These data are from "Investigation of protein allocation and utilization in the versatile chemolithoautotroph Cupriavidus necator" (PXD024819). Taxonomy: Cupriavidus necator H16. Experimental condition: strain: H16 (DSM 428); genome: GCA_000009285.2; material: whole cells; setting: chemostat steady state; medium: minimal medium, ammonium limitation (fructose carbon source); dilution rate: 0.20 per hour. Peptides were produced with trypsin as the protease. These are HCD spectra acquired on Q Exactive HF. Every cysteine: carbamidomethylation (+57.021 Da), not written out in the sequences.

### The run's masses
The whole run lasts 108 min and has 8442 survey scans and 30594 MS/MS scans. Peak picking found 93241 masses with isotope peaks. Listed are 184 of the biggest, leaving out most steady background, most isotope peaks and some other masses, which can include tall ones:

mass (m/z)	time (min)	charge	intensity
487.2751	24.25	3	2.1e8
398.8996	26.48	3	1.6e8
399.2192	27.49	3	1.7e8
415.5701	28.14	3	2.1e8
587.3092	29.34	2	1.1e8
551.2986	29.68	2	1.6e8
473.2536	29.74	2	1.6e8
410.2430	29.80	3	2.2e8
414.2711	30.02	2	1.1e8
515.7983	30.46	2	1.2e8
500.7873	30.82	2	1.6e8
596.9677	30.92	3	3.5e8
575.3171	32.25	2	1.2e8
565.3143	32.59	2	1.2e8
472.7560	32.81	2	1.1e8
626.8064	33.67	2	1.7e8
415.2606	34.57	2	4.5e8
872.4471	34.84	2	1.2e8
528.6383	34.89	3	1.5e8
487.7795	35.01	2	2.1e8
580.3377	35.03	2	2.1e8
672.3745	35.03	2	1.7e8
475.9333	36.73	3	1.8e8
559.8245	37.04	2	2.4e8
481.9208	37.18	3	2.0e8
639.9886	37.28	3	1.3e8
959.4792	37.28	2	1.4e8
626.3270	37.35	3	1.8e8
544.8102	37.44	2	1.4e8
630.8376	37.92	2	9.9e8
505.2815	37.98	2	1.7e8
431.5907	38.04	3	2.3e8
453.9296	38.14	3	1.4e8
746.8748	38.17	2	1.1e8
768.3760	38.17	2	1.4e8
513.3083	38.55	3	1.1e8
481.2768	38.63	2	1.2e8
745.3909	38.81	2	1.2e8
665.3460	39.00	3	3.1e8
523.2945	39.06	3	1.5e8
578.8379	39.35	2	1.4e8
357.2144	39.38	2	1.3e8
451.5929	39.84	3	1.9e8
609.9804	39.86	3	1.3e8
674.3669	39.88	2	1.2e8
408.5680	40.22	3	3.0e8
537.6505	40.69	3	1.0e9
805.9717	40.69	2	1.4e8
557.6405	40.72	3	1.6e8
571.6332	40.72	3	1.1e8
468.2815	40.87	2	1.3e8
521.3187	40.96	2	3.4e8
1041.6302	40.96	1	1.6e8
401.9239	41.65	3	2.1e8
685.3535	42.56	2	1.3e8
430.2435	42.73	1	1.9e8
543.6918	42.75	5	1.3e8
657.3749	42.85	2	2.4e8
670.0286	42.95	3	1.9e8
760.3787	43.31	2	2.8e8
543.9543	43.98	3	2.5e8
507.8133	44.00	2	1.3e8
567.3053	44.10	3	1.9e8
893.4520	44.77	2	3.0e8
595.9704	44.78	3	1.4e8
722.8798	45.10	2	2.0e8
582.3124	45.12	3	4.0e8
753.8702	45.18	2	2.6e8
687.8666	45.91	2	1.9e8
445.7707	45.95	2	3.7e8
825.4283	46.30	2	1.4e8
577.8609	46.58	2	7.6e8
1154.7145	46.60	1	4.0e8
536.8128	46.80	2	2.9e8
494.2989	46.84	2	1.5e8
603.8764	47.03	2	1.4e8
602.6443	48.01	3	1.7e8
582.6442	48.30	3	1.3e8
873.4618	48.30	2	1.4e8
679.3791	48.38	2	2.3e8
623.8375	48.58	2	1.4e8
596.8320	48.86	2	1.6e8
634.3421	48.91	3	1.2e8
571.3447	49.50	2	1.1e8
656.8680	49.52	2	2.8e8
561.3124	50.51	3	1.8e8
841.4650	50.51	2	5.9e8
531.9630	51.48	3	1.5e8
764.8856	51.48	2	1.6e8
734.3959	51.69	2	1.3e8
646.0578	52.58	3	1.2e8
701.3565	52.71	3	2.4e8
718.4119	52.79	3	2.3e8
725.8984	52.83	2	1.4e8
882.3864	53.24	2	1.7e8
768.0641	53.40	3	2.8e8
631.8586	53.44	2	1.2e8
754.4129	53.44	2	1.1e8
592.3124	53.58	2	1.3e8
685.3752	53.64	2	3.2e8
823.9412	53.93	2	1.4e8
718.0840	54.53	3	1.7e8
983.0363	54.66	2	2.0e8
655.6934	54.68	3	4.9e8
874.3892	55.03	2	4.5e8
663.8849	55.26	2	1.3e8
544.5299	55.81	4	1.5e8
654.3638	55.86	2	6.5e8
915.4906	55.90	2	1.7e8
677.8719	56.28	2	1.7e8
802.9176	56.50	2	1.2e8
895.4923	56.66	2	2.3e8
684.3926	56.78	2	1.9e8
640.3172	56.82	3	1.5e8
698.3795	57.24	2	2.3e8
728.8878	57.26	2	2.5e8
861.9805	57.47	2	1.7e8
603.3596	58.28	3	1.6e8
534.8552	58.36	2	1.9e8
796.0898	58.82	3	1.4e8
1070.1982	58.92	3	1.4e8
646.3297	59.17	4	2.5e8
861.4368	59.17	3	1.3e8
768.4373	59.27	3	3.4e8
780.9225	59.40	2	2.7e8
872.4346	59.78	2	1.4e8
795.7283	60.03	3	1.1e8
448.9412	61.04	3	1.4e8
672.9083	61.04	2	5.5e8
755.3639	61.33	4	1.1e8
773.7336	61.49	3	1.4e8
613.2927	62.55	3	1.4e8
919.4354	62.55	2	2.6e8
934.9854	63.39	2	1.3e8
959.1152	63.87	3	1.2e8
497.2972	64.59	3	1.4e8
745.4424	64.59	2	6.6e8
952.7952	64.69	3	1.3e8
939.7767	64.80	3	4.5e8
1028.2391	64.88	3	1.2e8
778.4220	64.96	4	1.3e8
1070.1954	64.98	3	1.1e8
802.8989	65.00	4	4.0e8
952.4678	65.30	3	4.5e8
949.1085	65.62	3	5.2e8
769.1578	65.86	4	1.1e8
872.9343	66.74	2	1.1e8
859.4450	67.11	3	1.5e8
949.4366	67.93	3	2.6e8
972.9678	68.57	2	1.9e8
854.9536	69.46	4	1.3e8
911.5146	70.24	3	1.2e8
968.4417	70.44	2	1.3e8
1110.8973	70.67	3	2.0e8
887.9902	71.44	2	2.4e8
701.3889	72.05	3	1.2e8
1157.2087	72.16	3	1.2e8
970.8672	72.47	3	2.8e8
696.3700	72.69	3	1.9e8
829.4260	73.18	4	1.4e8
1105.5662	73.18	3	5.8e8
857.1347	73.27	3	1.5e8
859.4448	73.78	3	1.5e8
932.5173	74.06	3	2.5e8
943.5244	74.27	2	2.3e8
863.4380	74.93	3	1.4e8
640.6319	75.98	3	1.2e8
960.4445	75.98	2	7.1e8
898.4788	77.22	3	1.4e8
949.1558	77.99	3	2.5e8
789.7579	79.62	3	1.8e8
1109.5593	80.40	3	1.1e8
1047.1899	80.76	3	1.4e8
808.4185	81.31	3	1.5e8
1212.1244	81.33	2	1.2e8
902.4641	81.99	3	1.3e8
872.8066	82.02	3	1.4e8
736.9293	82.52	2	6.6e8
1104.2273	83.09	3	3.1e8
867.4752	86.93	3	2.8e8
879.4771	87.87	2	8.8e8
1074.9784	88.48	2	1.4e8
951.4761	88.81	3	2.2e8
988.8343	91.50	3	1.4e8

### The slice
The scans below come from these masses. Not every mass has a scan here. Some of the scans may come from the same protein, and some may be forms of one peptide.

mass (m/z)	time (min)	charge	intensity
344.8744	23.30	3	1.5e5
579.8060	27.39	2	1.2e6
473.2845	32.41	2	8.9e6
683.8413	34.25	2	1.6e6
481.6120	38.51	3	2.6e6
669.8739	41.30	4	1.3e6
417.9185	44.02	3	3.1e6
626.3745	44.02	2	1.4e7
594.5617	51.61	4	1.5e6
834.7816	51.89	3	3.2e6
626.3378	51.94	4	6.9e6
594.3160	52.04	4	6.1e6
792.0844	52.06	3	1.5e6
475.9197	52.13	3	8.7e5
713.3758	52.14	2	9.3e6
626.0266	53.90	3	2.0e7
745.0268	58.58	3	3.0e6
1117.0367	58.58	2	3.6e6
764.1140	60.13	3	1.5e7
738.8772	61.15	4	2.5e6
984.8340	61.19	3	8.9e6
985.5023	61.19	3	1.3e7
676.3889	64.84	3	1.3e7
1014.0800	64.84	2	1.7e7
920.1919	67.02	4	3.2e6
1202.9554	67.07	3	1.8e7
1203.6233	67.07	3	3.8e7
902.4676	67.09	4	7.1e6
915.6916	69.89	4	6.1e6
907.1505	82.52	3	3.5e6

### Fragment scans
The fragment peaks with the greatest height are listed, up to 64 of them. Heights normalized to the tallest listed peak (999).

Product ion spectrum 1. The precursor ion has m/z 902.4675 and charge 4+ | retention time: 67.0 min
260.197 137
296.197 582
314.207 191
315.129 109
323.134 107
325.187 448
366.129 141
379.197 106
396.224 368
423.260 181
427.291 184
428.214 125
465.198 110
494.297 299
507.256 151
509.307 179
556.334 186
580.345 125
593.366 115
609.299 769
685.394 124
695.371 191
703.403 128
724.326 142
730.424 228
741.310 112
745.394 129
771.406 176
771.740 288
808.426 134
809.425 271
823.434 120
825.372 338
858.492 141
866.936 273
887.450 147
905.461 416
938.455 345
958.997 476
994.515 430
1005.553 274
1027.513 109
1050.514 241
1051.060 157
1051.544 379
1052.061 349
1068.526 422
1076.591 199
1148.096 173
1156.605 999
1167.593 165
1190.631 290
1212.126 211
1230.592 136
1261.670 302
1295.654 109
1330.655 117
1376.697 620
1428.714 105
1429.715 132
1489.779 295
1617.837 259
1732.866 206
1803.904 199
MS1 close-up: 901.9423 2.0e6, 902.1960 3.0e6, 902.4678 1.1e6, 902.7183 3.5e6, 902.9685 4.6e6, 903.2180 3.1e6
Top candidate: VTIIEFSDYVQPNLALADGAIDANAFQHVAYLK [99%]
Interpreted peaks:
260.20 → y2
296.20 → b3-H2O
314.21 → b3
315.13 → ADGA internal
325.19 → VQP internal
366.13 → SDY internal
396.22 → PNLA internal
423.26 → y3
427.29 → b4
465.20 → SDYV internal
494.30 → y4
509.31 → PNLAL internal
556.33 → b5
580.35 → PNLALA internal
593.37 → y5
685.39 → b6-H2O
703.40 → b6
730.42 → y6
745.39 → y13++
771.41 → y22+++
771.74 → y22+++ 13C
809.43 → y15++
866.94 → y16++
887.45 → b8-H2O
905.46 → b8
959.00 → y18++
994.52 → y19++
1005.55 → y8
1050.51 → b9-H2O
1051.06 → y20++
1068.53 → b9
1076.59 → y9
1148.10 → y22-NH3++
1156.61 → y22++
1167.59 → b10
1190.63 → y10
1212.13 → y23-NH3++
1261.67 → y11
1295.65 → b11
1376.70 → y12
1489.78 → y13
1617.84 → y15
1732.87 → y16
1803.90 → y17

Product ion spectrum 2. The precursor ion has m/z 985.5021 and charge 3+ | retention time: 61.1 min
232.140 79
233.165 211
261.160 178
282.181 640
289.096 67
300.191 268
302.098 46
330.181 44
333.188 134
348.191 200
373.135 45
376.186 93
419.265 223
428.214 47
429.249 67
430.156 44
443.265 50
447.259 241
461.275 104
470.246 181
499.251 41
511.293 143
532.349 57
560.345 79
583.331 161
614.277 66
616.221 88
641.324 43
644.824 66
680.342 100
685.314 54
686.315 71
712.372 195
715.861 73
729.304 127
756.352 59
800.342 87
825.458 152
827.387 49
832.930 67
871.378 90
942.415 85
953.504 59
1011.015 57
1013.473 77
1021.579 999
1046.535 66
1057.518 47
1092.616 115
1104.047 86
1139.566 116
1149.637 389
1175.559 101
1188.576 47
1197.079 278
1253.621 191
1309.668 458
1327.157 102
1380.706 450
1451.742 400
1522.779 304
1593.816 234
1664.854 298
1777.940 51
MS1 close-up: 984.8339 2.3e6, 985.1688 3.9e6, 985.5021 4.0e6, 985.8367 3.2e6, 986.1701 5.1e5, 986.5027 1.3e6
Top candidate: VSLFIDADADQIAAAAACGAPVIELHTGR with an M+2 precursor [99%]
Interpreted peaks:
232.14 → y2
233.17 → LF-CO internal
261.16 → LF internal
282.18 → b3-H2O
289.10 → ACG internal
300.19 → b3
302.10 → DAD internal
330.18 → SLF-H2O internal
333.19 → y3
348.19 → SLF internal
373.14 → DADA internal
376.19 → FID internal
419.27 → a4
428.21 → ADQI internal
429.25 → b4-H2O
430.16 → DADQ internal
447.26 → b4
461.28 → SLFI internal
470.25 → y4
511.29 → y9++
532.35 → a5
560.35 → b5
583.33 → y5
712.37 → y6
825.46 → y7
832.93 → y17++
953.50 → y19++
1011.02 → y20++
1021.58 → y9
1046.54 → y21++
1092.62 → y10
1104.05 → y22++
1139.57 → y23++
1149.64 → y11
1175.56 → b11
1188.58 → y24-NH3++
1197.08 → y24++
1253.62 → y25++
1309.67 → y12
1327.16 → y26++
1380.71 → y13
1451.74 → y14
1522.78 → y15
1593.82 → y16
1664.85 → y17
1777.94 → y18

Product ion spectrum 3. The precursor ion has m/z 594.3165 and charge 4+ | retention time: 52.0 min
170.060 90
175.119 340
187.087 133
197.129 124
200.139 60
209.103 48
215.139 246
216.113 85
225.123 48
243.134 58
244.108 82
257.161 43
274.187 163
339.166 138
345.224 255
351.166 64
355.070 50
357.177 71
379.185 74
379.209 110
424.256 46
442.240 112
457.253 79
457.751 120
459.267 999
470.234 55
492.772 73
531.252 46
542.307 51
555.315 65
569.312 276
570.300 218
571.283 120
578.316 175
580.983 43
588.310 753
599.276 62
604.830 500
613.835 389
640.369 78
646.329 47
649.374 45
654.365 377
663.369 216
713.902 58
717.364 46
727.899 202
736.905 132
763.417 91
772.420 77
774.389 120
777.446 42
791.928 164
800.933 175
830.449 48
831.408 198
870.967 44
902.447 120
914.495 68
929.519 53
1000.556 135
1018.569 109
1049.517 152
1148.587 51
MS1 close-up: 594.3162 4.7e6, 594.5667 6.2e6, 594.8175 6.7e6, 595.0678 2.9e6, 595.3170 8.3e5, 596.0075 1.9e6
Top candidate: ELNIGHAIVAHAVFAGWENAVR [99%]
Interpreted peaks:
175.12 → y1
209.10 → HA internal
215.14 → a2
216.11 → GW-CO internal
225.12 → b2-H2O
243.13 → b2
244.11 → GW internal
257.16 → y2-NH3
274.19 → y2
339.17 → b3-H2O
345.22 → y3
357.18 → b3
379.19 → y6-NH3++
379.21 → IGHA internal
442.24 → y4-NH3
459.27 → y4
569.31 → b11-H2O++
570.30 → y5-H2O
571.28 → y5-NH3
578.32 → b11++
588.31 → y5
604.83 → b12-H2O++
613.84 → b12++
646.33 → b6-H2O
654.37 → b13-H2O++
663.37 → b13++
717.36 → b7-H2O
727.90 → b14-H2O++
736.91 → b14++
763.42 → b15-H2O++
772.42 → b15++
774.39 → y6
791.93 → b16-H2O++
800.93 → b16++
830.45 → b8-H2O
831.41 → y7
902.45 → y8
929.52 → b9-H2O
1000.56 → b10-H2O
1018.57 → b10
1049.52 → y9
1148.59 → y10

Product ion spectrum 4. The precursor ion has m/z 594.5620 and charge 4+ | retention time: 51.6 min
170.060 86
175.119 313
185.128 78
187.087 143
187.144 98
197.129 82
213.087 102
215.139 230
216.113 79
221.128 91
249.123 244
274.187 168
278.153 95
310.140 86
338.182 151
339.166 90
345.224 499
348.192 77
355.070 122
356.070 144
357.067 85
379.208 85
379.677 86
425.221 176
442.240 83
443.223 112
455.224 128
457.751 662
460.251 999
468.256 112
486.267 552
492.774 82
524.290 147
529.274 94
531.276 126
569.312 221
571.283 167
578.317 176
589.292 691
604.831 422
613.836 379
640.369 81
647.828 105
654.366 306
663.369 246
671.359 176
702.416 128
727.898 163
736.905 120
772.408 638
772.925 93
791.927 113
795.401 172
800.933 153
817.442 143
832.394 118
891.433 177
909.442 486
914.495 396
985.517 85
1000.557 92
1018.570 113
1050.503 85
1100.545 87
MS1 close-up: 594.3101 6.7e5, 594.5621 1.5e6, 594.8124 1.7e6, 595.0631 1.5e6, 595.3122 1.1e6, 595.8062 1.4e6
Compared with scan 3, the neutral mass is about 0.98 Da heavier. Recurring here: that scan's b11++, b12++, b13++, b14++, b16++, y1, y2 and y3. Shifted by that mass: that scan's y4 to 460.25, y5 to 589.29, y7 to 832.39, y9 to 1050.50.
Top candidate: ELNIGHAIVAHAVFAGWEN[+0.9840]AVR [99%]
Interpreted peaks:
175.12 → y1
185.13 → AI internal
215.14 → a2
274.19 → y2
339.17 → b3-H2O
345.22 → y3
379.21 → IGHA internal
379.68 → y6-NH3++
442.24 → y4-H2O
443.22 → y4-NH3
460.25 → y4
569.31 → b11-H2O++
571.28 → y5-H2O
578.32 → b11++
589.29 → y5
604.83 → b12-H2O++
613.84 → b12++
654.37 → b13-H2O++
663.37 → b13++
727.90 → b14-H2O++
736.91 → b14++
791.93 → b16-H2O++
800.93 → b16++
832.39 → y7
1000.56 → b10-H2O
1018.57 → b10
1050.50 → y9

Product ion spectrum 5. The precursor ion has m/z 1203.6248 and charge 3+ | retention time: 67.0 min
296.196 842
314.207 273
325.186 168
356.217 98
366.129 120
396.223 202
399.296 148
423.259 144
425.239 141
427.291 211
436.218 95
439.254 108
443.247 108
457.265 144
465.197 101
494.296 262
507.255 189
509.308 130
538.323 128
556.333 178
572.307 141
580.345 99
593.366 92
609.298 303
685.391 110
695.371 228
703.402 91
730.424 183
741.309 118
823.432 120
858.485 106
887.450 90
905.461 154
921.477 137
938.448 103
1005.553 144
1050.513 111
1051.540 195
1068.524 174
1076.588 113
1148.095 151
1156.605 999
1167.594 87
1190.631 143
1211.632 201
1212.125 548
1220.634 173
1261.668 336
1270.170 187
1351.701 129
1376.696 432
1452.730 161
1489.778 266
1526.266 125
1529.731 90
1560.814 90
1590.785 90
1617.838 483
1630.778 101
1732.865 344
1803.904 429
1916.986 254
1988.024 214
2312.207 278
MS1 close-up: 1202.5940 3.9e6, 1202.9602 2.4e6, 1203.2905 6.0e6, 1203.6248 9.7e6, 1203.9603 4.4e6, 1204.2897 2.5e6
Top candidate: VTIIEFSDYVQPNLALADGAIDANAFQHVAYLK with an M+2 precursor [99%]
Interpreted peaks:
296.20 → b3-H2O
314.21 → b3
325.19 → VQP internal
356.22 → IIE internal
366.13 → SDY internal
396.22 → PNLA internal
399.30 → a4
423.26 → y3
427.29 → b4
457.27 → TIIE internal
465.20 → SDYV internal
494.30 → y4
509.31 → PNLAL internal
538.32 → b5-H2O
556.33 → b5
580.35 → PNLALA internal
593.37 → y5
685.39 → b6-H2O
703.40 → b6
730.42 → y6
858.49 → y7
887.45 → b8-H2O
905.46 → b8
1005.55 → y8
1050.51 → b9-H2O
1068.52 → b9
1076.59 → y9
1148.10 → y22-NH3++
1156.61 → y22++
1167.59 → b10
1190.63 → y10
1211.63 → y23-H2O++
1212.13 → y23-NH3++
1220.63 → y23++
1261.67 → y11
1270.17 → y24++
1351.70 → y25++
1376.70 → y12
1452.73 → y27++
1489.78 → y13
1526.27 → y28++
1560.81 → y14
1590.79 → y29++
1617.84 → y15
1732.87 → y16
1803.90 → y17
1916.99 → y18
1988.02 → y19
2312.21 → y22

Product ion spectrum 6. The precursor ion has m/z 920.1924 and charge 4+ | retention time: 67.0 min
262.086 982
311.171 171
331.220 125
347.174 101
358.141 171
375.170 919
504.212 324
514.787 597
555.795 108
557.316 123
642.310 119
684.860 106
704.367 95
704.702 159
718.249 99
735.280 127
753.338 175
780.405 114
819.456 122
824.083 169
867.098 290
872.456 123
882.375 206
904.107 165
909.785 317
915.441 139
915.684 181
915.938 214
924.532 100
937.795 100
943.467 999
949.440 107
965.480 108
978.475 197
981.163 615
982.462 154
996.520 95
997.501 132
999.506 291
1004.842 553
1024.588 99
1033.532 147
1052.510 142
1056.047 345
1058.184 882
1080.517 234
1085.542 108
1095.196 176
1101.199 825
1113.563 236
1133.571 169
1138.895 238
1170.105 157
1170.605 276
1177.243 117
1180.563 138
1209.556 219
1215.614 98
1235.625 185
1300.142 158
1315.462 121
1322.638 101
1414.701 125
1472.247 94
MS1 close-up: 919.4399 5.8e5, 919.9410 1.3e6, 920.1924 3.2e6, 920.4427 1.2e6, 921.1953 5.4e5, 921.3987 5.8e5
Top candidate: M[+15.9949]NLECALTQEMLDIACEIRPQDVCLVPERR with an M+2 precursor [50%] or M[+15.9949]NLECAITQEMLDIACEIRPQDVCLVPERR with an M+2 precursor [50%]
These differ only by I and L, which have the same mass.
Interpreted peaks, assuming the first:
262.09 → b2
311.17 → b3-CH4SO
331.22 → y2
347.17 → a3
358.14 → b3-NH3
375.17 → b3
504.21 → b4
514.79 → y8++
557.32 → y4
684.86 → y11++
704.37 → y17+++
704.70 → y17+++ 13C
718.25 → b6-NH3
735.28 → b6
780.41 → y19+++
819.46 → y13++
824.08 → y20+++
867.10 → y21+++
909.79 → y22+++
915.44 → parent-NH3++++
915.68 → parent-NH3++++ 13C
915.94 → parent-NH3++++ 13C2
943.47 → y23+++
981.16 → y24+++
999.51 → y16++
1004.84 → y25+++
1056.05 → y17++
1058.18 → y26+++
1101.20 → y27+++
1113.56 → y18++
1138.90 → y28+++
1170.11 → y19++
1170.61 → y19++ 13C
1235.63 → y20++
1300.14 → y21++
1414.70 → y23++

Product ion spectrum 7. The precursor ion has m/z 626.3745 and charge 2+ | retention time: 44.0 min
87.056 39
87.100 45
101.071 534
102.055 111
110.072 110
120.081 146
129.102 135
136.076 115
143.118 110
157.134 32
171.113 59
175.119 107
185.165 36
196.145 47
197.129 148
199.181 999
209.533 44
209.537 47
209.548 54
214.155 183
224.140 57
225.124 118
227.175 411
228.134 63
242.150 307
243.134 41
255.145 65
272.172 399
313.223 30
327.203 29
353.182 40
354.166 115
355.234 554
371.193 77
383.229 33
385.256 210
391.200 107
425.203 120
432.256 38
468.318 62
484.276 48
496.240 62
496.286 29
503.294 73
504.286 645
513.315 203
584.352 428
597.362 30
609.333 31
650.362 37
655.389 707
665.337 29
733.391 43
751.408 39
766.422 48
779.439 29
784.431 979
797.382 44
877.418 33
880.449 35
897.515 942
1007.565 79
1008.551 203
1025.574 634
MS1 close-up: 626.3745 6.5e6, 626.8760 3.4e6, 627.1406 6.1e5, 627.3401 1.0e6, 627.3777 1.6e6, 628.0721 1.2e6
Top candidate: LIQLEAAQLPR [99%]
Interpreted peaks:
101.07 → immonium Q
102.06 → immonium E
175.12 → y1
199.18 → a2
214.16 → IQ-CO internal
225.12 → LE-H2O internal
227.18 → b2
242.15 → IQ internal
243.13 → LE internal
255.15 → y2-NH3
272.17 → y2
353.18 → QLE-H2O internal
355.23 → b3
371.19 → QLE internal
385.26 → y3
468.32 → b4
484.28 → IQLE internal
496.29 → y4-NH3
504.29 → y9-H2O++
513.32 → y4
584.35 → y5
597.36 → b5
655.39 → y6
766.42 → y7-H2O
784.43 → y7
897.52 → y8
1007.57 → y9-H2O
1008.55 → y9-NH3
1025.57 → y9

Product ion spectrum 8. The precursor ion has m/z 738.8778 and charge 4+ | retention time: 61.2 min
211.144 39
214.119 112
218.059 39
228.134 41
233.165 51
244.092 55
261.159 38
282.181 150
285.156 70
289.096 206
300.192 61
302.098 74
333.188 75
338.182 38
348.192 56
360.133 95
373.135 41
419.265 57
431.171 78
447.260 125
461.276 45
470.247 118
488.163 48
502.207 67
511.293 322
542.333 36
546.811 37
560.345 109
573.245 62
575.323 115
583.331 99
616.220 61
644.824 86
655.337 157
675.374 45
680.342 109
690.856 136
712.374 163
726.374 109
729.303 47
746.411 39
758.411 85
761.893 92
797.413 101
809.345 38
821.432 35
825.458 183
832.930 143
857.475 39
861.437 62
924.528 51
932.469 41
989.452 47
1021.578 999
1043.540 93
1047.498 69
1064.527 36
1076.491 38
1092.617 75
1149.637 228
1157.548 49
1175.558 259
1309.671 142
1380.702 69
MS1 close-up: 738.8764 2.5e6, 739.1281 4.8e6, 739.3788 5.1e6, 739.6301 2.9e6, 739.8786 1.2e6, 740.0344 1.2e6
Top candidate: VSLFIDADADQIAAAAACGAPVIELHTGR [99%]
Interpreted peaks:
214.12 → AAA internal
218.06 → CG internal
233.17 → LF-CO internal
244.09 → DQ internal
261.16 → LF internal
282.18 → b3-H2O
285.16 → AAAA internal
289.10 → ACG internal
300.19 → b3
302.10 → DAD internal
333.19 → y3
348.19 → SLF internal
360.13 → AACG internal
373.14 → DADA internal
419.27 → a4
447.26 → b4
461.28 → SLFI internal
470.25 → y4
511.29 → y9++
542.33 → b5-H2O
546.81 → y10++
560.35 → b5
575.32 → y11++
583.33 → y5
655.34 → y12++
675.37 → b6
690.86 → y13++
712.37 → y6
726.37 → y14++
746.41 → b7
761.89 → y15++
797.41 → y16++
825.46 → y7
832.93 → y17++
861.44 → b8
924.53 → y8
932.47 → b9
1021.58 → y9
1047.50 → b10
1092.62 → y10
1149.64 → y11
1157.55 → b11-H2O
1175.56 → b11
1309.67 → y12
1380.70 → y13

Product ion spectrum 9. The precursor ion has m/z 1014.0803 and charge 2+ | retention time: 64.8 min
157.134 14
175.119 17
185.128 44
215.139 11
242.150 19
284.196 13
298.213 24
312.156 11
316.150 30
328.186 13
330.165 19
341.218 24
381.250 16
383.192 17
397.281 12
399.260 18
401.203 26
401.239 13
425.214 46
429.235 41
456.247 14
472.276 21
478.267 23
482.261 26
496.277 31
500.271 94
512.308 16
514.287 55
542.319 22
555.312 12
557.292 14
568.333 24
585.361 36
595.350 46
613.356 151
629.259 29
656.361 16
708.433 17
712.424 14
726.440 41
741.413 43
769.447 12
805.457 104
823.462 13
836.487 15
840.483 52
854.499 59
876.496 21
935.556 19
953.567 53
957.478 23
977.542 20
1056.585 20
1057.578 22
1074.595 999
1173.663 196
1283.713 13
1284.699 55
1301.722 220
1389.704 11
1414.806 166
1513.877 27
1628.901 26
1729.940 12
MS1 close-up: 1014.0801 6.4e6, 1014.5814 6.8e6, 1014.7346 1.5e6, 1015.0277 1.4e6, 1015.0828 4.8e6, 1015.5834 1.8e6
Top candidate: LALTDVIQVPTAPIGIYSR [99%]
Interpreted peaks:
157.13 → a2
175.12 → y1
185.13 → b2
215.14 → LT internal
242.15 → IQ internal
284.20 → IGI internal
298.21 → b3
312.16 → LTD-H2O internal
316.15 → TDV internal
328.19 → DVI internal
330.17 → LTD internal
341.22 → VIQ internal
381.25 → b4-H2O
399.26 → b4
401.20 → ALTD internal
425.21 → y3
429.24 → LTDV internal
456.25 → DVIQ internal
496.28 → b5-H2O
514.29 → b5
585.36 → a6
595.35 → b6-H2O
613.36 → b6
708.43 → b7-H2O
726.44 → b7
805.46 → y7
836.49 → b8-H2O
854.50 → b8
876.50 → y8
935.56 → b9-H2O
953.57 → b9
977.54 → y9
1056.59 → y10-H2O
1057.58 → y10-NH3
1074.60 → y10
1173.66 → y11
1283.71 → y12-H2O
1284.70 → y12-NH3
1301.72 → y12
1414.81 → y13
1513.88 → y14
1628.90 → y15
1729.94 → y16

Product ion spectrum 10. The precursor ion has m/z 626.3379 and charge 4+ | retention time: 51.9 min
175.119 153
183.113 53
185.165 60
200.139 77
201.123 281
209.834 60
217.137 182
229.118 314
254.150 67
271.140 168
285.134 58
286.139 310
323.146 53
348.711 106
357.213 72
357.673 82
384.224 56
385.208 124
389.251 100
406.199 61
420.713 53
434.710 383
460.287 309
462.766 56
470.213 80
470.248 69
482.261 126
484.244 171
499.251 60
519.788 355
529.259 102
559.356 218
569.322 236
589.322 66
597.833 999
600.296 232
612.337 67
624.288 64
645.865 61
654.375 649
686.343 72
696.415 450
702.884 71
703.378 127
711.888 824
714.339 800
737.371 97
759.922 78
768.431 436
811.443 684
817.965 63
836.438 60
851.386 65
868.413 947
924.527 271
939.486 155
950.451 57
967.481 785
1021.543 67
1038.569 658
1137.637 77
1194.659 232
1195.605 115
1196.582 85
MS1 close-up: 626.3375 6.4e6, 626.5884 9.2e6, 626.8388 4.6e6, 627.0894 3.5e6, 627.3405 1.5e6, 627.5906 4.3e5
Top candidate: MIFHANPGVIDLGVNIDHVATLR [99%]
Interpreted peaks:
175.12 → y1
201.12 → ID-CO internal
217.14 → a2
229.12 → ID internal
254.15 → PGV internal
271.14 → GVN internal
285.13 → FH internal
286.14 → DLG internal
323.15 → HAN internal
348.71 → y6++
357.67 → b6++
384.22 → LGVN internal
385.21 → GVID internal
389.25 → y3
406.20 → b7++
434.71 → b8++
460.29 → y4
462.77 → y8++
470.21 → FHAN internal
482.26 → PGVID internal
484.24 → b9++
519.79 → y9++
529.26 → b4
559.36 → y5
569.32 → y10++
589.32 → y11-NH3++
597.83 → y11++
600.30 → b5
645.87 → y12-NH3++
654.38 → y12++
686.34 → a6
696.42 → y6
702.88 → y13-H2O++
703.38 → y13-NH3++
711.89 → y13++
714.34 → b6
759.92 → y14-NH3++
768.43 → y14++
811.44 → y7
817.97 → y15++
851.39 → b8-NH3
868.41 → b8
924.53 → y8
939.49 → a9
950.45 → b9-NH3
967.48 → b9
1021.54 → y9-NH3
1038.57 → y9
1137.64 → y10
1194.66 → y11

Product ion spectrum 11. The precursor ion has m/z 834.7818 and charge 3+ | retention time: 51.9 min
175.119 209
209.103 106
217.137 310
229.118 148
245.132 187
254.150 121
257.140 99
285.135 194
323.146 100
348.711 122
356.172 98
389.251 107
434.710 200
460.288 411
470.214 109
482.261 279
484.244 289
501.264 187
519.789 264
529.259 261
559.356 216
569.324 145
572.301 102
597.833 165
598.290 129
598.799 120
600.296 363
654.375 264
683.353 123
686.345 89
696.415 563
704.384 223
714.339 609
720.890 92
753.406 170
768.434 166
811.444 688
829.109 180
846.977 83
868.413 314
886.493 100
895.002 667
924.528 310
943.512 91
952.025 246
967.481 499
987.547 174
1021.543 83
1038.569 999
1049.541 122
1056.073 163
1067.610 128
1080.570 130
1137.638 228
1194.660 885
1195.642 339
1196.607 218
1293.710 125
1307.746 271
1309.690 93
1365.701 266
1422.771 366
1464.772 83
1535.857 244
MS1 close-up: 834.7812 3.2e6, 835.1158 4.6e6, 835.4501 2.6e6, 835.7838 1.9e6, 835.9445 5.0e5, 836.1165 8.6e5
The same neutral mass as scan 10, in a different charge state and at about the same time. Recurring here: scan 10's y9, y9++, y10, y10++, y11, y11++, y12++ and y14++.
Top candidate: MIFHANPGVIDLGVNIDHVATLR [99%]
Interpreted peaks:
175.12 → y1
209.10 → HA internal
217.14 → a2
229.12 → ID internal
245.13 → b2
254.15 → PGV internal
257.14 → FH-CO internal
285.14 → FH internal
323.15 → HAN internal
348.71 → y6++
356.17 → FHA internal
389.25 → y3
434.71 → b8++
460.29 → y4
470.21 → FHAN internal
482.26 → PGVID internal
484.24 → b9++
501.26 → a4
519.79 → y9++
529.26 → b4
559.36 → y5
569.32 → y10++
572.30 → a5
597.83 → y11++
600.30 → b5
654.38 → y12++
683.35 → b13++
686.35 → a6
696.42 → y6
704.38 → y20+++
714.34 → b6
753.41 → y21+++
768.43 → y14++
811.44 → y7
829.11 → parent-NH3+++
868.41 → b8
886.49 → y17-NH3++
895.00 → y17++
924.53 → y8
943.51 → y18-NH3++
952.03 → y18++
967.48 → b9
987.55 → y19++
1021.54 → y9-NH3
1038.57 → y9
1056.07 → y20++
1080.57 → b10
1137.64 → y10
1194.66 → y11
1307.75 → y12
1365.70 → b13
1422.77 → y13
1464.77 → b14
1535.86 → y14

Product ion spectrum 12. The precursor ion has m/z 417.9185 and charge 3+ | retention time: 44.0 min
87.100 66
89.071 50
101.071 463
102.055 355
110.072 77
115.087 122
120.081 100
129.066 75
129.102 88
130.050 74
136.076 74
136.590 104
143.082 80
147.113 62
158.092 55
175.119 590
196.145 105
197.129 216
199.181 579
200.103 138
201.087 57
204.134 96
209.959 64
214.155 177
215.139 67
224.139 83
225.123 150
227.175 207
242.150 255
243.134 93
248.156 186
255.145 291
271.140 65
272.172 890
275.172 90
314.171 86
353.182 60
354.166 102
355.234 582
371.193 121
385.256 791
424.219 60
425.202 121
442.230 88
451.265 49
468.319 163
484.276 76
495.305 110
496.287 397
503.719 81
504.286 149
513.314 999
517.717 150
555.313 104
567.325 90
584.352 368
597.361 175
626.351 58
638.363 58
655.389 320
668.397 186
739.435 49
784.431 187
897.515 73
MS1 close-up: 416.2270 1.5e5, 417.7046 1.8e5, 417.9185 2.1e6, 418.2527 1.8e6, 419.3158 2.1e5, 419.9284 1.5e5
Same neutral mass as scan 7, in a different charge state and at about the same time. Shared peaks include that scan's y1, y2, y3, y4, y5, y6, y7 and y8.
Top candidate: LIQLEAAQLPR [99%]
Interpreted peaks:
101.07 → immonium Q
102.06 → immonium E
115.09 → AA-CO internal
136.59 → y2++
143.08 → AA internal
158.09 → y1-NH3
175.12 → y1
199.18 → a2
200.10 → AQ internal
201.09 → EA internal
214.16 → IQ-CO internal
215.14 → LE-CO internal
225.12 → LE-H2O internal
227.18 → b2
242.15 → IQ internal
243.13 → LE internal
255.15 → y2-NH3
271.14 → AAQ internal
272.17 → y2
314.17 → LEA internal
353.18 → QLE-H2O internal
355.23 → b3
371.19 → QLE internal
385.26 → y3
442.23 → QLEA internal
468.32 → b4
484.28 → IQLE internal
495.31 → y4-H2O
496.29 → y4-NH3
504.29 → y9-H2O++
513.31 → y4
567.33 → y5-NH3
584.35 → y5
597.36 → b5
638.36 → y6-NH3
655.39 → y6
668.40 → b6
739.44 → b7
784.43 → y7
897.52 → y8

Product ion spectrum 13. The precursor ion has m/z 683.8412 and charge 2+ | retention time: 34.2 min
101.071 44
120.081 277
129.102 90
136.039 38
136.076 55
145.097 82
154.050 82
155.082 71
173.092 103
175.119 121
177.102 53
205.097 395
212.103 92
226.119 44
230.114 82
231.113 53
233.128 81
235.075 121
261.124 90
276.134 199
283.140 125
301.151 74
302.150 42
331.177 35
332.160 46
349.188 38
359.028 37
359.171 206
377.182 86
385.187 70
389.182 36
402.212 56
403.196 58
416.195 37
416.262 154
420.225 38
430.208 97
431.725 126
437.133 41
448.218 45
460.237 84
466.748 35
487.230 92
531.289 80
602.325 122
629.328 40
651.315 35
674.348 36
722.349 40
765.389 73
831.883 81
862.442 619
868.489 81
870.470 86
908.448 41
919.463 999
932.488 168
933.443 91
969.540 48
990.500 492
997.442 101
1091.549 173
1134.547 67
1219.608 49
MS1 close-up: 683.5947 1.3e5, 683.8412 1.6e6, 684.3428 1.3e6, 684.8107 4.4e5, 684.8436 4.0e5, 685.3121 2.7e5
Top candidate: FGATAGPYADQIR [99%]
Interpreted peaks:
101.07 → immonium Q
120.08 → immonium F
136.08 → immonium Y
145.10 → AT-CO internal
155.08 → GP internal
173.09 → AT internal
175.12 → y1
177.10 → a2
205.10 → b2
212.10 → GAT-H2O internal
226.12 → AGP internal
230.11 → GAT internal
233.13 → PY-CO internal
261.12 → PY internal
276.13 → b3
301.15 → GATA internal
332.16 → PYA internal
349.19 → a4
359.17 → b4-H2O
377.18 → b4
389.18 → AGPY internal
416.26 → y3
420.23 → a5
430.21 → b5-H2O
431.73 → y7++
448.22 → b5
460.24 → y8++
487.23 → b6-H2O
531.29 → y4
602.33 → y5
765.39 → y6
862.44 → y7
919.46 → y8
990.50 → y9
1091.55 → y10
1219.61 → y12
Looks chimeric with: SM[+15.9949]SDPIADM[+15.9949]LTR [z=2] - b2 235.08, b4 437.13, y5 651.32, y6 722.35, y8 932.49, y10 1134.55

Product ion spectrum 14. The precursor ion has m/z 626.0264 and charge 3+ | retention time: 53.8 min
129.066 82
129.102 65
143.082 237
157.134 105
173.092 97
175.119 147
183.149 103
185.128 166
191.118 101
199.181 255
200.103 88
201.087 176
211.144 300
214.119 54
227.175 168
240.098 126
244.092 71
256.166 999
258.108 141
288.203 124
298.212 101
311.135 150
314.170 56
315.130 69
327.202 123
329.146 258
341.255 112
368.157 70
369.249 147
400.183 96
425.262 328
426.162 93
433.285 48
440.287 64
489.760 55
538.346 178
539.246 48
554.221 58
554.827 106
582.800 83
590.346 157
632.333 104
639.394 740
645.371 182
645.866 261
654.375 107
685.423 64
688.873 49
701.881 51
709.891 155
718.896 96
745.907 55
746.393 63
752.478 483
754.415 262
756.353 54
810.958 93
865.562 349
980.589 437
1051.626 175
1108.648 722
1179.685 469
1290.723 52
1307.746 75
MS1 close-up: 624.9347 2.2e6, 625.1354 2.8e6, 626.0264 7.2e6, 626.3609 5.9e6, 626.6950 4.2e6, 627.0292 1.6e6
Top candidate: AALLAEQAGADLITLHLR [99%]
Interpreted peaks:
129.07 → AG internal
143.08 → b2
157.13 → AL-CO internal
173.09 → AE-CO internal
175.12 → y1
185.13 → AL internal
199.18 → LL-CO internal
200.10 → QA internal
201.09 → AE internal
227.18 → LL internal
240.10 → EQ-H2O internal
244.09 → GAD internal
256.17 → b3
258.11 → EQ internal
288.20 → y2
298.21 → ALL internal
311.14 → AEQ-H2O internal
314.17 → LAE internal
315.13 → AGAD internal
329.15 → AEQ internal
341.26 → a4
369.25 → b4
400.18 → AEQA internal
425.26 → y3
433.29 → y7++
440.29 → b5
538.35 → y4
554.83 → y10++
590.35 → y11++
639.39 → y5
645.37 → y12-H2O++
645.87 → y12-NH3++
654.38 → y12++
709.89 → y13-H2O++
718.90 → y13++
745.91 → y14-NH3++
752.48 → y6
754.42 → y14++
810.96 → y15++
865.56 → y7
980.59 → y8
1051.63 → y9
1108.65 → y10
1179.69 → y11
1290.72 → y12-NH3
1307.75 → y12

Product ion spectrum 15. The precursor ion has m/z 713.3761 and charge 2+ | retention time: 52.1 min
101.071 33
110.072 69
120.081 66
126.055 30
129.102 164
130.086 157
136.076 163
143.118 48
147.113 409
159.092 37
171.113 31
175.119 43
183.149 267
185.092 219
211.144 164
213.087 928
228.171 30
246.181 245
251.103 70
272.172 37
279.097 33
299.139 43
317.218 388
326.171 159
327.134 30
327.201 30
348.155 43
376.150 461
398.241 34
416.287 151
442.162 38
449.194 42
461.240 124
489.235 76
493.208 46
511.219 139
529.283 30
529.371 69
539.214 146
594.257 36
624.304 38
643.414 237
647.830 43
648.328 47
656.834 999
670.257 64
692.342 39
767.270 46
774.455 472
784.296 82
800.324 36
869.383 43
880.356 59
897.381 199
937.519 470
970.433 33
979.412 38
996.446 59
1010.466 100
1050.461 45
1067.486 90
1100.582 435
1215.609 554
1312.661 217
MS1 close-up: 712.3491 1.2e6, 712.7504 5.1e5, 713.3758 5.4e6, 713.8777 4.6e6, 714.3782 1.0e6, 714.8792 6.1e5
Top candidate: IPDYYMNLVAVK [99%]
Interpreted peaks:
129.10 → y1-H2O
130.09 → y1-NH3
136.08 → immonium Y
143.12 → VA-CO internal
147.11 → y1
171.11 → VA internal
183.15 → a2
185.09 → PD-CO internal
211.14 → b2
213.09 → PD internal
228.17 → y2-H2O
246.18 → y2
251.10 → DY-CO internal
279.10 → DY internal
299.14 → YY-CO internal
317.22 → y3
326.17 → b3
327.13 → YY internal
327.20 → NLV internal
376.15 → PDY internal
398.24 → NLVA internal
416.29 → y4
442.16 → DYY internal
461.24 → a4
489.24 → b4
529.37 → y5
539.21 → PDYY internal
643.41 → y6
647.83 → y11-H2O++
648.33 → y11-H2O++ 13C
656.83 → y11++
670.26 → PDYYM internal
774.46 → y7
784.30 → PDYYMN internal
869.38 → a7
880.36 → b7-NH3
897.38 → b7
937.52 → y8
1010.47 → b8
1100.58 → y9
1215.61 → y10
1312.66 → y11

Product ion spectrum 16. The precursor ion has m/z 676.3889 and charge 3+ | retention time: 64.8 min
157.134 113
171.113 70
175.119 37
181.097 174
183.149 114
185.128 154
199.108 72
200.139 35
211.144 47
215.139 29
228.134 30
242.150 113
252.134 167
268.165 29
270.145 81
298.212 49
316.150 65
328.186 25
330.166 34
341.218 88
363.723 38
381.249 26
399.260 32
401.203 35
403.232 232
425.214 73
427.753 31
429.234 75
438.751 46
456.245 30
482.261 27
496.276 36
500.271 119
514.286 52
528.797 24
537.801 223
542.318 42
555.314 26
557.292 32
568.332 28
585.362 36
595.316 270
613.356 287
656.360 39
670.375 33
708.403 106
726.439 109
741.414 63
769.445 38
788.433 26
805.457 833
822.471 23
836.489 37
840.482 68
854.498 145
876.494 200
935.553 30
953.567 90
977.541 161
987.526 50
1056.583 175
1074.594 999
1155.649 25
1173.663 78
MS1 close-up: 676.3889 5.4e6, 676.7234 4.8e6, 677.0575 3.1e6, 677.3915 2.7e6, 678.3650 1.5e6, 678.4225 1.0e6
Same neutral mass as scan 9, at another charge and at about the same time. Shared peaks include scan 9's b9, y1, y3, y7, y8, y9, y10 and y11.
Top candidate: LALTDVIQVPTAPIGIYSR [99%]
Interpreted peaks:
157.13 → a2
171.11 → IG internal
175.12 → y1
181.10 → PT-H2O internal
183.15 → PI-CO internal
185.13 → b2
199.11 → PT internal
200.14 → QV-CO internal
211.14 → PI internal
215.14 → LT internal
228.13 → QV internal
242.15 → IQ internal
252.13 → PTA-H2O internal
268.17 → PIG internal
270.15 → PTA internal
298.21 → b3
316.15 → TDV internal
328.19 → DVI internal
330.17 → LTD internal
341.22 → VIQ internal
381.25 → b4-H2O
399.26 → b4
401.20 → ALTD internal
403.23 → y7++
425.21 → y3
429.23 → LTDV internal
438.75 → y8++
456.25 → DVIQ internal
496.28 → b5-H2O
514.29 → b5
528.80 → y10-H2O++
537.80 → y10++
585.36 → a6
595.32 → y5
613.36 → b6
708.40 → y6
726.44 → b7
788.43 → y7-NH3
805.46 → y7
836.49 → b8-H2O
854.50 → b8
876.49 → y8
935.55 → b9-H2O
953.57 → b9
977.54 → y9
1056.58 → y10-H2O
1074.59 → y10
1155.65 → y11-H2O
1173.66 → y11

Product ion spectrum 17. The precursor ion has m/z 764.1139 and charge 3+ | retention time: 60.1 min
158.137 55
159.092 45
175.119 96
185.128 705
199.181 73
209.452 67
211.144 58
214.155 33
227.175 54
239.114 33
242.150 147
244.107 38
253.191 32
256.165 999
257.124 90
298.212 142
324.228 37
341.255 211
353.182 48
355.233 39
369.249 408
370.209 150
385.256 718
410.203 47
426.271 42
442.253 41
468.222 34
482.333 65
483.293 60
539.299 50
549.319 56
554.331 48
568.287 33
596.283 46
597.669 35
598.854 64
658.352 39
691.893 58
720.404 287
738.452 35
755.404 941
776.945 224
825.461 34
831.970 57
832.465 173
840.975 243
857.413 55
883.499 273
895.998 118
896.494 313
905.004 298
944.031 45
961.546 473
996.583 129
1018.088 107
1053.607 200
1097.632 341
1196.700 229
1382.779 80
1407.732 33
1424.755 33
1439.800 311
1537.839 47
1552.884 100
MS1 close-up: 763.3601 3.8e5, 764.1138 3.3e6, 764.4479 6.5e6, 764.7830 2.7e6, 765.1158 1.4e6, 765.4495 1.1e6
Top candidate: AIAILQQIGWVTLKPGTDPIR [99%]
Interpreted peaks:
159.09 → immonium W
175.12 → y1
185.13 → b2
199.18 → IL-CO internal
211.14 → PI internal
214.16 → LQ-CO internal
227.18 → IL internal
242.15 → LQ internal
244.11 → GW internal
256.17 → b3
257.12 → QQ internal
298.21 → IAI internal
341.26 → a4
355.23 → ILQ internal
369.25 → b4
370.21 → LQQ internal
385.26 → y3
426.27 → AILQ internal
442.25 → y8++
482.33 → b5
483.29 → ILQQ internal
549.32 → y10++
598.85 → y11++
658.35 → y6
691.89 → y12++
720.40 → y13++
738.45 → b7
755.40 → y7
776.95 → y14++
831.97 → y15-H2O++
832.47 → y15-NH3++
840.98 → y15++
883.50 → y8
896.00 → y16-H2O++
896.49 → y16-NH3++
905.00 → y16++
961.55 → y17++
996.58 → y9
1018.09 → y18++
1053.61 → y19++
1097.63 → y10
1196.70 → y11
1382.78 → y12
1439.80 → y13
1552.88 → y14

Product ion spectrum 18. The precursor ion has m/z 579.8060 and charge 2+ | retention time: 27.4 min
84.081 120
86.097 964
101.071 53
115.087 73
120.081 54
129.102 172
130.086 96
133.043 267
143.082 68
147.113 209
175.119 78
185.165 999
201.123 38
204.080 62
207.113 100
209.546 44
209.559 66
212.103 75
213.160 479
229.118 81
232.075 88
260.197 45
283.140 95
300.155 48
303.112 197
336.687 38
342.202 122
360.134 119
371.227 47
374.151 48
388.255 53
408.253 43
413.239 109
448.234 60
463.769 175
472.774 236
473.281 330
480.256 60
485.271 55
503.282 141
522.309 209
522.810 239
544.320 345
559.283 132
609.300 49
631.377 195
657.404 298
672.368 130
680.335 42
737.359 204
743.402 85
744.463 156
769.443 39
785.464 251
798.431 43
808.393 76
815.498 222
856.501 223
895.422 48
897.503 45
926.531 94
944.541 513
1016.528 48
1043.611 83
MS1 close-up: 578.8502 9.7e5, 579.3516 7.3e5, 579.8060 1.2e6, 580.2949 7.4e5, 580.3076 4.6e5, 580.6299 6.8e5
Top candidate: AACAQLAGAGIR [99%]
Interpreted peaks:
86.10 → immonium L/I
101.07 → immonium Q
115.09 → a2
133.04 → immonium C(cam)
143.08 → b2
175.12 → y1
303.11 → b3
360.13 → CAQ internal
374.15 → b4
473.28 → y5
544.32 → y6
657.40 → y7
785.46 → y8
856.50 → y9
1016.53 → y10
Looks chimeric with: IVEAIKDQLK [z=2] - y1 147.11, b2 213.16, y2 260.20, b3 342.20, y3 388.26, b4 413.24, y4 503.28, y5 631.38, y6 744.46, b7 769.44, y7 815.50, b8 897.50, y8 944.54, y9 1043.61

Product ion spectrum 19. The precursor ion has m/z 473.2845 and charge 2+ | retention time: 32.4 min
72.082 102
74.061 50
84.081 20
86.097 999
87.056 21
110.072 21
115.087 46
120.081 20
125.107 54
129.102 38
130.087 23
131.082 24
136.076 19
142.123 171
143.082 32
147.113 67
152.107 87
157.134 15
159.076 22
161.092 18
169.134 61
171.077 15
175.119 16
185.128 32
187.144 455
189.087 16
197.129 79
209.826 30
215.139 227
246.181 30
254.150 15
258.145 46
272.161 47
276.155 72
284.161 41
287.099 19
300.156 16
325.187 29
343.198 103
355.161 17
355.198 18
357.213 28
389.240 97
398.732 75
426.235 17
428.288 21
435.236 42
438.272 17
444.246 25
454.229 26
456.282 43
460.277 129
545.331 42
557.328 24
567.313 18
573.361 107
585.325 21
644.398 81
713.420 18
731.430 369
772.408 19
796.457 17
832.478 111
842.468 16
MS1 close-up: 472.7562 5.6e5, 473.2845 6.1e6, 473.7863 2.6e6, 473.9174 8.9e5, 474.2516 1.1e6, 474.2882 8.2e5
Top candidate: LTSALALEK [99%]
Interpreted peaks:
74.06 → immonium T
84.08 → immonium K-NH3
86.10 → immonium L/I
129.10 → y1-H2O
130.09 → y1-NH3
131.08 → SA-CO internal
147.11 → y1
157.13 → AL-CO internal
159.08 → SA internal
161.09 → TS-CO internal
171.08 → TS-H2O internal
185.13 → AL internal
187.14 → a2
189.09 → TS internal
197.13 → b2-H2O
215.14 → b2
254.15 → SAL-H2O internal
258.15 → y2-H2O
272.16 → SAL internal
276.16 → y2
284.16 → b3-H2O
343.20 → SALA internal
355.20 → b4-H2O
357.21 → y7-H2O++
389.24 → y3
460.28 → y4
557.33 → b6
573.36 → y5
644.40 → y6
713.42 → y7-H2O
731.43 → y7
832.48 → y8

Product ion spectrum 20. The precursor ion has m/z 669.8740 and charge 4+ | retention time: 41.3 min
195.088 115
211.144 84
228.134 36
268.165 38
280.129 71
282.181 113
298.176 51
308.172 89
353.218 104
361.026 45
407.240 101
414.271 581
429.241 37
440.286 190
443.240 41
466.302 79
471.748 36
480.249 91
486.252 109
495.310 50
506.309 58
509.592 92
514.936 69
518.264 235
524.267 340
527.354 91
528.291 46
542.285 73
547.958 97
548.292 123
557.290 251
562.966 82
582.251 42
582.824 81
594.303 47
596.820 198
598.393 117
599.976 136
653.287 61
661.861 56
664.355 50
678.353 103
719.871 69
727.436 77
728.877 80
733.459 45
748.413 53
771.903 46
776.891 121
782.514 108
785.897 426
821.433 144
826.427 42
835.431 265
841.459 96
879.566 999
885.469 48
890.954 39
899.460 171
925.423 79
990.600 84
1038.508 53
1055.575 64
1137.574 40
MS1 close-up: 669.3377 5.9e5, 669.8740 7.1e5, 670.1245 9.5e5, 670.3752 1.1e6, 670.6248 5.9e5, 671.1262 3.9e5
Top candidate: HGLVVNAGHGLHYTNVQPIAALPGIK [99%]
Interpreted peaks:
195.09 → b2
211.14 → PI internal
228.13 → VQ internal
268.17 → LPG internal
282.18 → PIA internal
308.17 → b3
353.22 → PIAA internal
407.24 → b4
414.27 → y4
440.29 → y9++
443.24 → b9++
466.30 → PIAAL internal
471.75 → b10++
486.25 → b14+++
506.31 → b5
524.27 → b15+++
527.35 → y5
528.29 → b11++
557.29 → b16+++
596.82 → b12++
598.39 → y6
599.98 → b17+++
678.35 → b13++
719.87 → b14-H2O++
728.88 → b14++
748.41 → b8
776.89 → b15-H2O++
782.51 → y8
785.90 → b15++
826.43 → b16-H2O++
835.43 → b16++
879.57 → y9
885.47 → b9
890.95 → b17-NH3++
899.46 → b17++
990.60 → y10-NH3
1055.58 → b11

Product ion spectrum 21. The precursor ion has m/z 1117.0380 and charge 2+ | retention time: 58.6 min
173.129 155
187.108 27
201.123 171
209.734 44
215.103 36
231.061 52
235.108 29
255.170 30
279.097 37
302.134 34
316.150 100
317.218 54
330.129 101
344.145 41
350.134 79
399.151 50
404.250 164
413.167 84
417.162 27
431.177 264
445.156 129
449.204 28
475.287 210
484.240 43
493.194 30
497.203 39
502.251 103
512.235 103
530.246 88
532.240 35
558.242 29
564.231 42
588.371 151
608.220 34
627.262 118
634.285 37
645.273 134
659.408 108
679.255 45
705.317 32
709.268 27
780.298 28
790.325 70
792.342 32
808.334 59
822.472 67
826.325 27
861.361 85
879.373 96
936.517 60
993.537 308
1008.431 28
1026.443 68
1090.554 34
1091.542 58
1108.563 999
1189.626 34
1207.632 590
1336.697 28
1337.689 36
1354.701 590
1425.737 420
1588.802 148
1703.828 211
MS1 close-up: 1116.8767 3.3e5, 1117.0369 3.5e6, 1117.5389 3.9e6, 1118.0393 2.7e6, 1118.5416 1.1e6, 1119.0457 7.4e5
Top candidate: SLDDVDYAFVN[+0.9840]GNYALASGLK [99%]
Interpreted peaks:
173.13 → a2
187.11 → DV-CO internal
201.12 → b2
215.10 → DV internal
231.06 → DD internal
235.11 → YA internal
279.10 → DY internal
316.15 → b3
317.22 → y3
330.13 → DDV internal
344.15 → LDD internal
350.13 → DYA internal
404.25 → y4
413.17 → b4-H2O
431.18 → b4
445.16 → DDVD internal
449.20 → VDYA internal
475.29 → y5
493.19 → DVDY internal
497.20 → DYAF internal
502.25 → a5
512.24 → b5-H2O
530.25 → b5
588.37 → y6
627.26 → b6-H2O
645.27 → b6
659.41 → y7
790.33 → b7-H2O
808.33 → b7
822.47 → y8
861.36 → b8-H2O
879.37 → b8
936.52 → y9
993.54 → y10
1008.43 → b9-H2O
1026.44 → b9
1090.55 → y11-H2O
1091.54 → y11-NH3
1108.56 → y11
1189.63 → y12-H2O
1207.63 → y12
1336.70 → y13-H2O
1337.69 → y13-H2O 13C
1354.70 → y13
1425.74 → y14
1588.80 → y15
1703.83 → y16

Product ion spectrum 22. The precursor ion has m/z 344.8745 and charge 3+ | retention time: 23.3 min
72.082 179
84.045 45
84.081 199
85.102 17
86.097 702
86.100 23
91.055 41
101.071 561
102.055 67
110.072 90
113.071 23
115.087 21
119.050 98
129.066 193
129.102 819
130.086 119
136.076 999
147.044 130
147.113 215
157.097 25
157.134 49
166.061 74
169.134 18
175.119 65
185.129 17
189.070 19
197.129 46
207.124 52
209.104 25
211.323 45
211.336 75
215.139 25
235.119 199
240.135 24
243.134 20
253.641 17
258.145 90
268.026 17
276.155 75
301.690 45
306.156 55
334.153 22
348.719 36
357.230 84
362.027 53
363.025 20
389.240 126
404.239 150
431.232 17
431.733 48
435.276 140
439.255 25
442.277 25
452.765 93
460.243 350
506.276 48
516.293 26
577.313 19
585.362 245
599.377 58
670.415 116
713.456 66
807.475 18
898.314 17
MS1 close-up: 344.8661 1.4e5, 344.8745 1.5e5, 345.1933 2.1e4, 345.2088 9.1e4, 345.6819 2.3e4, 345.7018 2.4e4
Top candidate: YGVKPVLEK [99%]
Interpreted peaks:
72.08 → immonium V
84.05 → immonium E-H2O
84.08 → immonium K-NH3
86.10 → immonium L/I
102.06 → immonium E
129.10 → y1-H2O
130.09 → y1-NH3
136.08 → immonium Y
147.11 → y1
157.10 → GV internal
169.13 → PV-CO internal
197.13 → PV internal
215.14 → LE-CO internal
243.13 → LE internal
258.15 → y2-H2O
276.16 → y2
348.72 → y6-NH3++
357.23 → y6++
389.24 → y3
431.23 → b4-NH3
435.28 → y8++
439.26 → PVLE internal
585.36 → y5
713.46 → y6

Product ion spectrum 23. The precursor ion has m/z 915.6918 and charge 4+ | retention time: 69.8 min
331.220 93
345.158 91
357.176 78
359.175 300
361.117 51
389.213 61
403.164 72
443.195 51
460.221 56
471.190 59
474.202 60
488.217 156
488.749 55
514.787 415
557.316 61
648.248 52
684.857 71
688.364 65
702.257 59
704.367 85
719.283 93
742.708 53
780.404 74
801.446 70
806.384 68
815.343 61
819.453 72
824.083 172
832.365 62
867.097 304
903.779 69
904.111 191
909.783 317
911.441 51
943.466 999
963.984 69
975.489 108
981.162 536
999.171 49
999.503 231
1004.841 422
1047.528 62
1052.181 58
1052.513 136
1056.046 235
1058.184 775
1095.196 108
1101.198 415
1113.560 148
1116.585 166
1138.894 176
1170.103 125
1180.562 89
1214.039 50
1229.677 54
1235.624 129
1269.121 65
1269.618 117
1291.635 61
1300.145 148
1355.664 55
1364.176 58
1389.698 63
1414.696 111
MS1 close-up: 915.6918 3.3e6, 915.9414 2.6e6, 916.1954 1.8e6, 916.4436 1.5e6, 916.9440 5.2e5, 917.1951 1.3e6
Top candidate: MNLECALTQEMLDIACEIRPQDVCLVPERR [50%] or MNLECAITQEMLDIACEIRPQDVCLVPERR [50%]
These differ only by I and L, which have the same mass.
Interpreted peaks, assuming the first:
331.22 → y2
345.16 → CAL internal
357.18 → NLE internal
359.18 → b3
361.12 → ECA internal
403.16 → LEC internal
460.22 → a4
471.19 → b4-NH3
474.20 → LECA internal
488.22 → b4
514.79 → y8++
557.32 → y4
648.25 → b5
684.86 → y11++
702.26 → b6-NH3
704.37 → y17+++
719.28 → b6
742.71 → y18+++
780.40 → y19+++
815.34 → b7-NH3
819.45 → y13++
824.08 → y20+++
832.37 → b7
867.10 → y21+++
909.78 → y22+++
911.44 → parent-NH3++++
943.47 → y23+++
963.98 → y15++
981.16 → y24+++
999.50 → y16++
1004.84 → y25+++
1047.53 → y17-NH3++
1056.05 → y17++
1058.18 → y26+++
1101.20 → y27+++
1113.56 → y18++
1138.89 → y28+++
1170.10 → y19++
1235.62 → y20++
1291.64 → y21-NH3++
1300.15 → y21++
1355.66 → y22-NH3++
1364.18 → y22++
1414.70 → y23++

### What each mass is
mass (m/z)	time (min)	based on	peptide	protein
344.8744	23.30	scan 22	YGVKPVLEK	Lipoprotein (Q0JZ10)
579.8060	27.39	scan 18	AACAQLAGAGIR	pdxJ
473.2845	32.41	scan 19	LTSALALEK	Lipoprotein (Q0JZ10)
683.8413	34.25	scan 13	FGATAGPYADQIR	Lipoprotein (Q0JZ10)
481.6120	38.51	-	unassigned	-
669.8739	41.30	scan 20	HGLVVNAGHGLHYTNVQPIAALPGIK	pdxJ
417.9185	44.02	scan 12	LIQLEAAQLPR	Lipoprotein (Q0JZ10)
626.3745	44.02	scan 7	LIQLEAAQLPR	Lipoprotein (Q0JZ10)
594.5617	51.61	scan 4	ELNIGHAIVAHAVFAGWEN[+0.9840]AVR	pdxJ
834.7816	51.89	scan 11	MIFHANPGVIDLGVNIDHVATLR	pdxJ
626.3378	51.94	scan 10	MIFHANPGVIDLGVNIDHVATLR	pdxJ
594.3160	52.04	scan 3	ELNIGHAIVAHAVFAGWENAVR	pdxJ
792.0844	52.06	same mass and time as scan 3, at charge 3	ELNIGHAIVAHAVFAGWENAVR	pdxJ
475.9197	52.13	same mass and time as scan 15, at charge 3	IPDYYMNLVAVK	Lipoprotein (Q0JZ10)
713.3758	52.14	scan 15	IPDYYMNLVAVK	Lipoprotein (Q0JZ10)
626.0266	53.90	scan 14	AALLAEQAGADLITLHLR	pdxJ
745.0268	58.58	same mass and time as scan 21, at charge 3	SLDDVDYAFVN[+0.9840]GNYALASGLK	Lipoprotein (Q0JZ10)
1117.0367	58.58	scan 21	SLDDVDYAFVN[+0.9840]GNYALASGLK	Lipoprotein (Q0JZ10)
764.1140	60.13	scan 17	AIAILQQIGWVTLKPGTDPIR	Lipoprotein (Q0JZ10)
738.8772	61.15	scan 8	VSLFIDADADQIAAAAACGAPVIELHTGR	pdxJ
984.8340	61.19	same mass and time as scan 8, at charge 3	VSLFIDADADQIAAAAACGAPVIELHTGR	pdxJ
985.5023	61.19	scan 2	VSLFIDADADQIAAAAACGAPVIELHTGR with an M+2 precursor	pdxJ
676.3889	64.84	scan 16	LALTDVIQVPTAPIGIYSR	Lipoprotein (Q0JZ10)
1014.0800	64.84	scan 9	LALTDVIQVPTAPIGIYSR	Lipoprotein (Q0JZ10)
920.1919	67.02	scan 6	M[+15.9949]NLECALTQEMLDIACEIRPQDVCLVPERR with an M+2 precursor (I or L uncertain)	pdxJ
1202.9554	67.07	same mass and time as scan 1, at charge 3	VTIIEFSDYVQPNLALADGAIDANAFQHVAYLK	Lipoprotein (Q0JZ10)
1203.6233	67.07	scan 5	VTIIEFSDYVQPNLALADGAIDANAFQHVAYLK with an M+2 precursor	Lipoprotein (Q0JZ10)
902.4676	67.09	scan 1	VTIIEFSDYVQPNLALADGAIDANAFQHVAYLK	Lipoprotein (Q0JZ10)
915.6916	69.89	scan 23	MNLECALTQEMLDIACEIRPQDVCLVPERR (I or L uncertain)	pdxJ
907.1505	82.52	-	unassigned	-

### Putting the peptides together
- Scans 1, 5, 7, 9, 12, 13, 15, 16, 17, 19, 21 and 22: 9 peptides of Lipoprotein (H16_B2232, Q0JZ10). These scans cover residues 37-58, 63-95, 103-121, 147-167 and 182-234 of its 273 residues.
- Scans 2, 3, 4, 6, 8, 10, 11, 14, 18, 20 and 23: 7 peptides of Pyridoxine 5'-phosphate synthase (pdxJ, Q0K8N6). These scans cover residues 1-23, 36-53, 75-104, 124-164 and 191-238 of its 260 residues.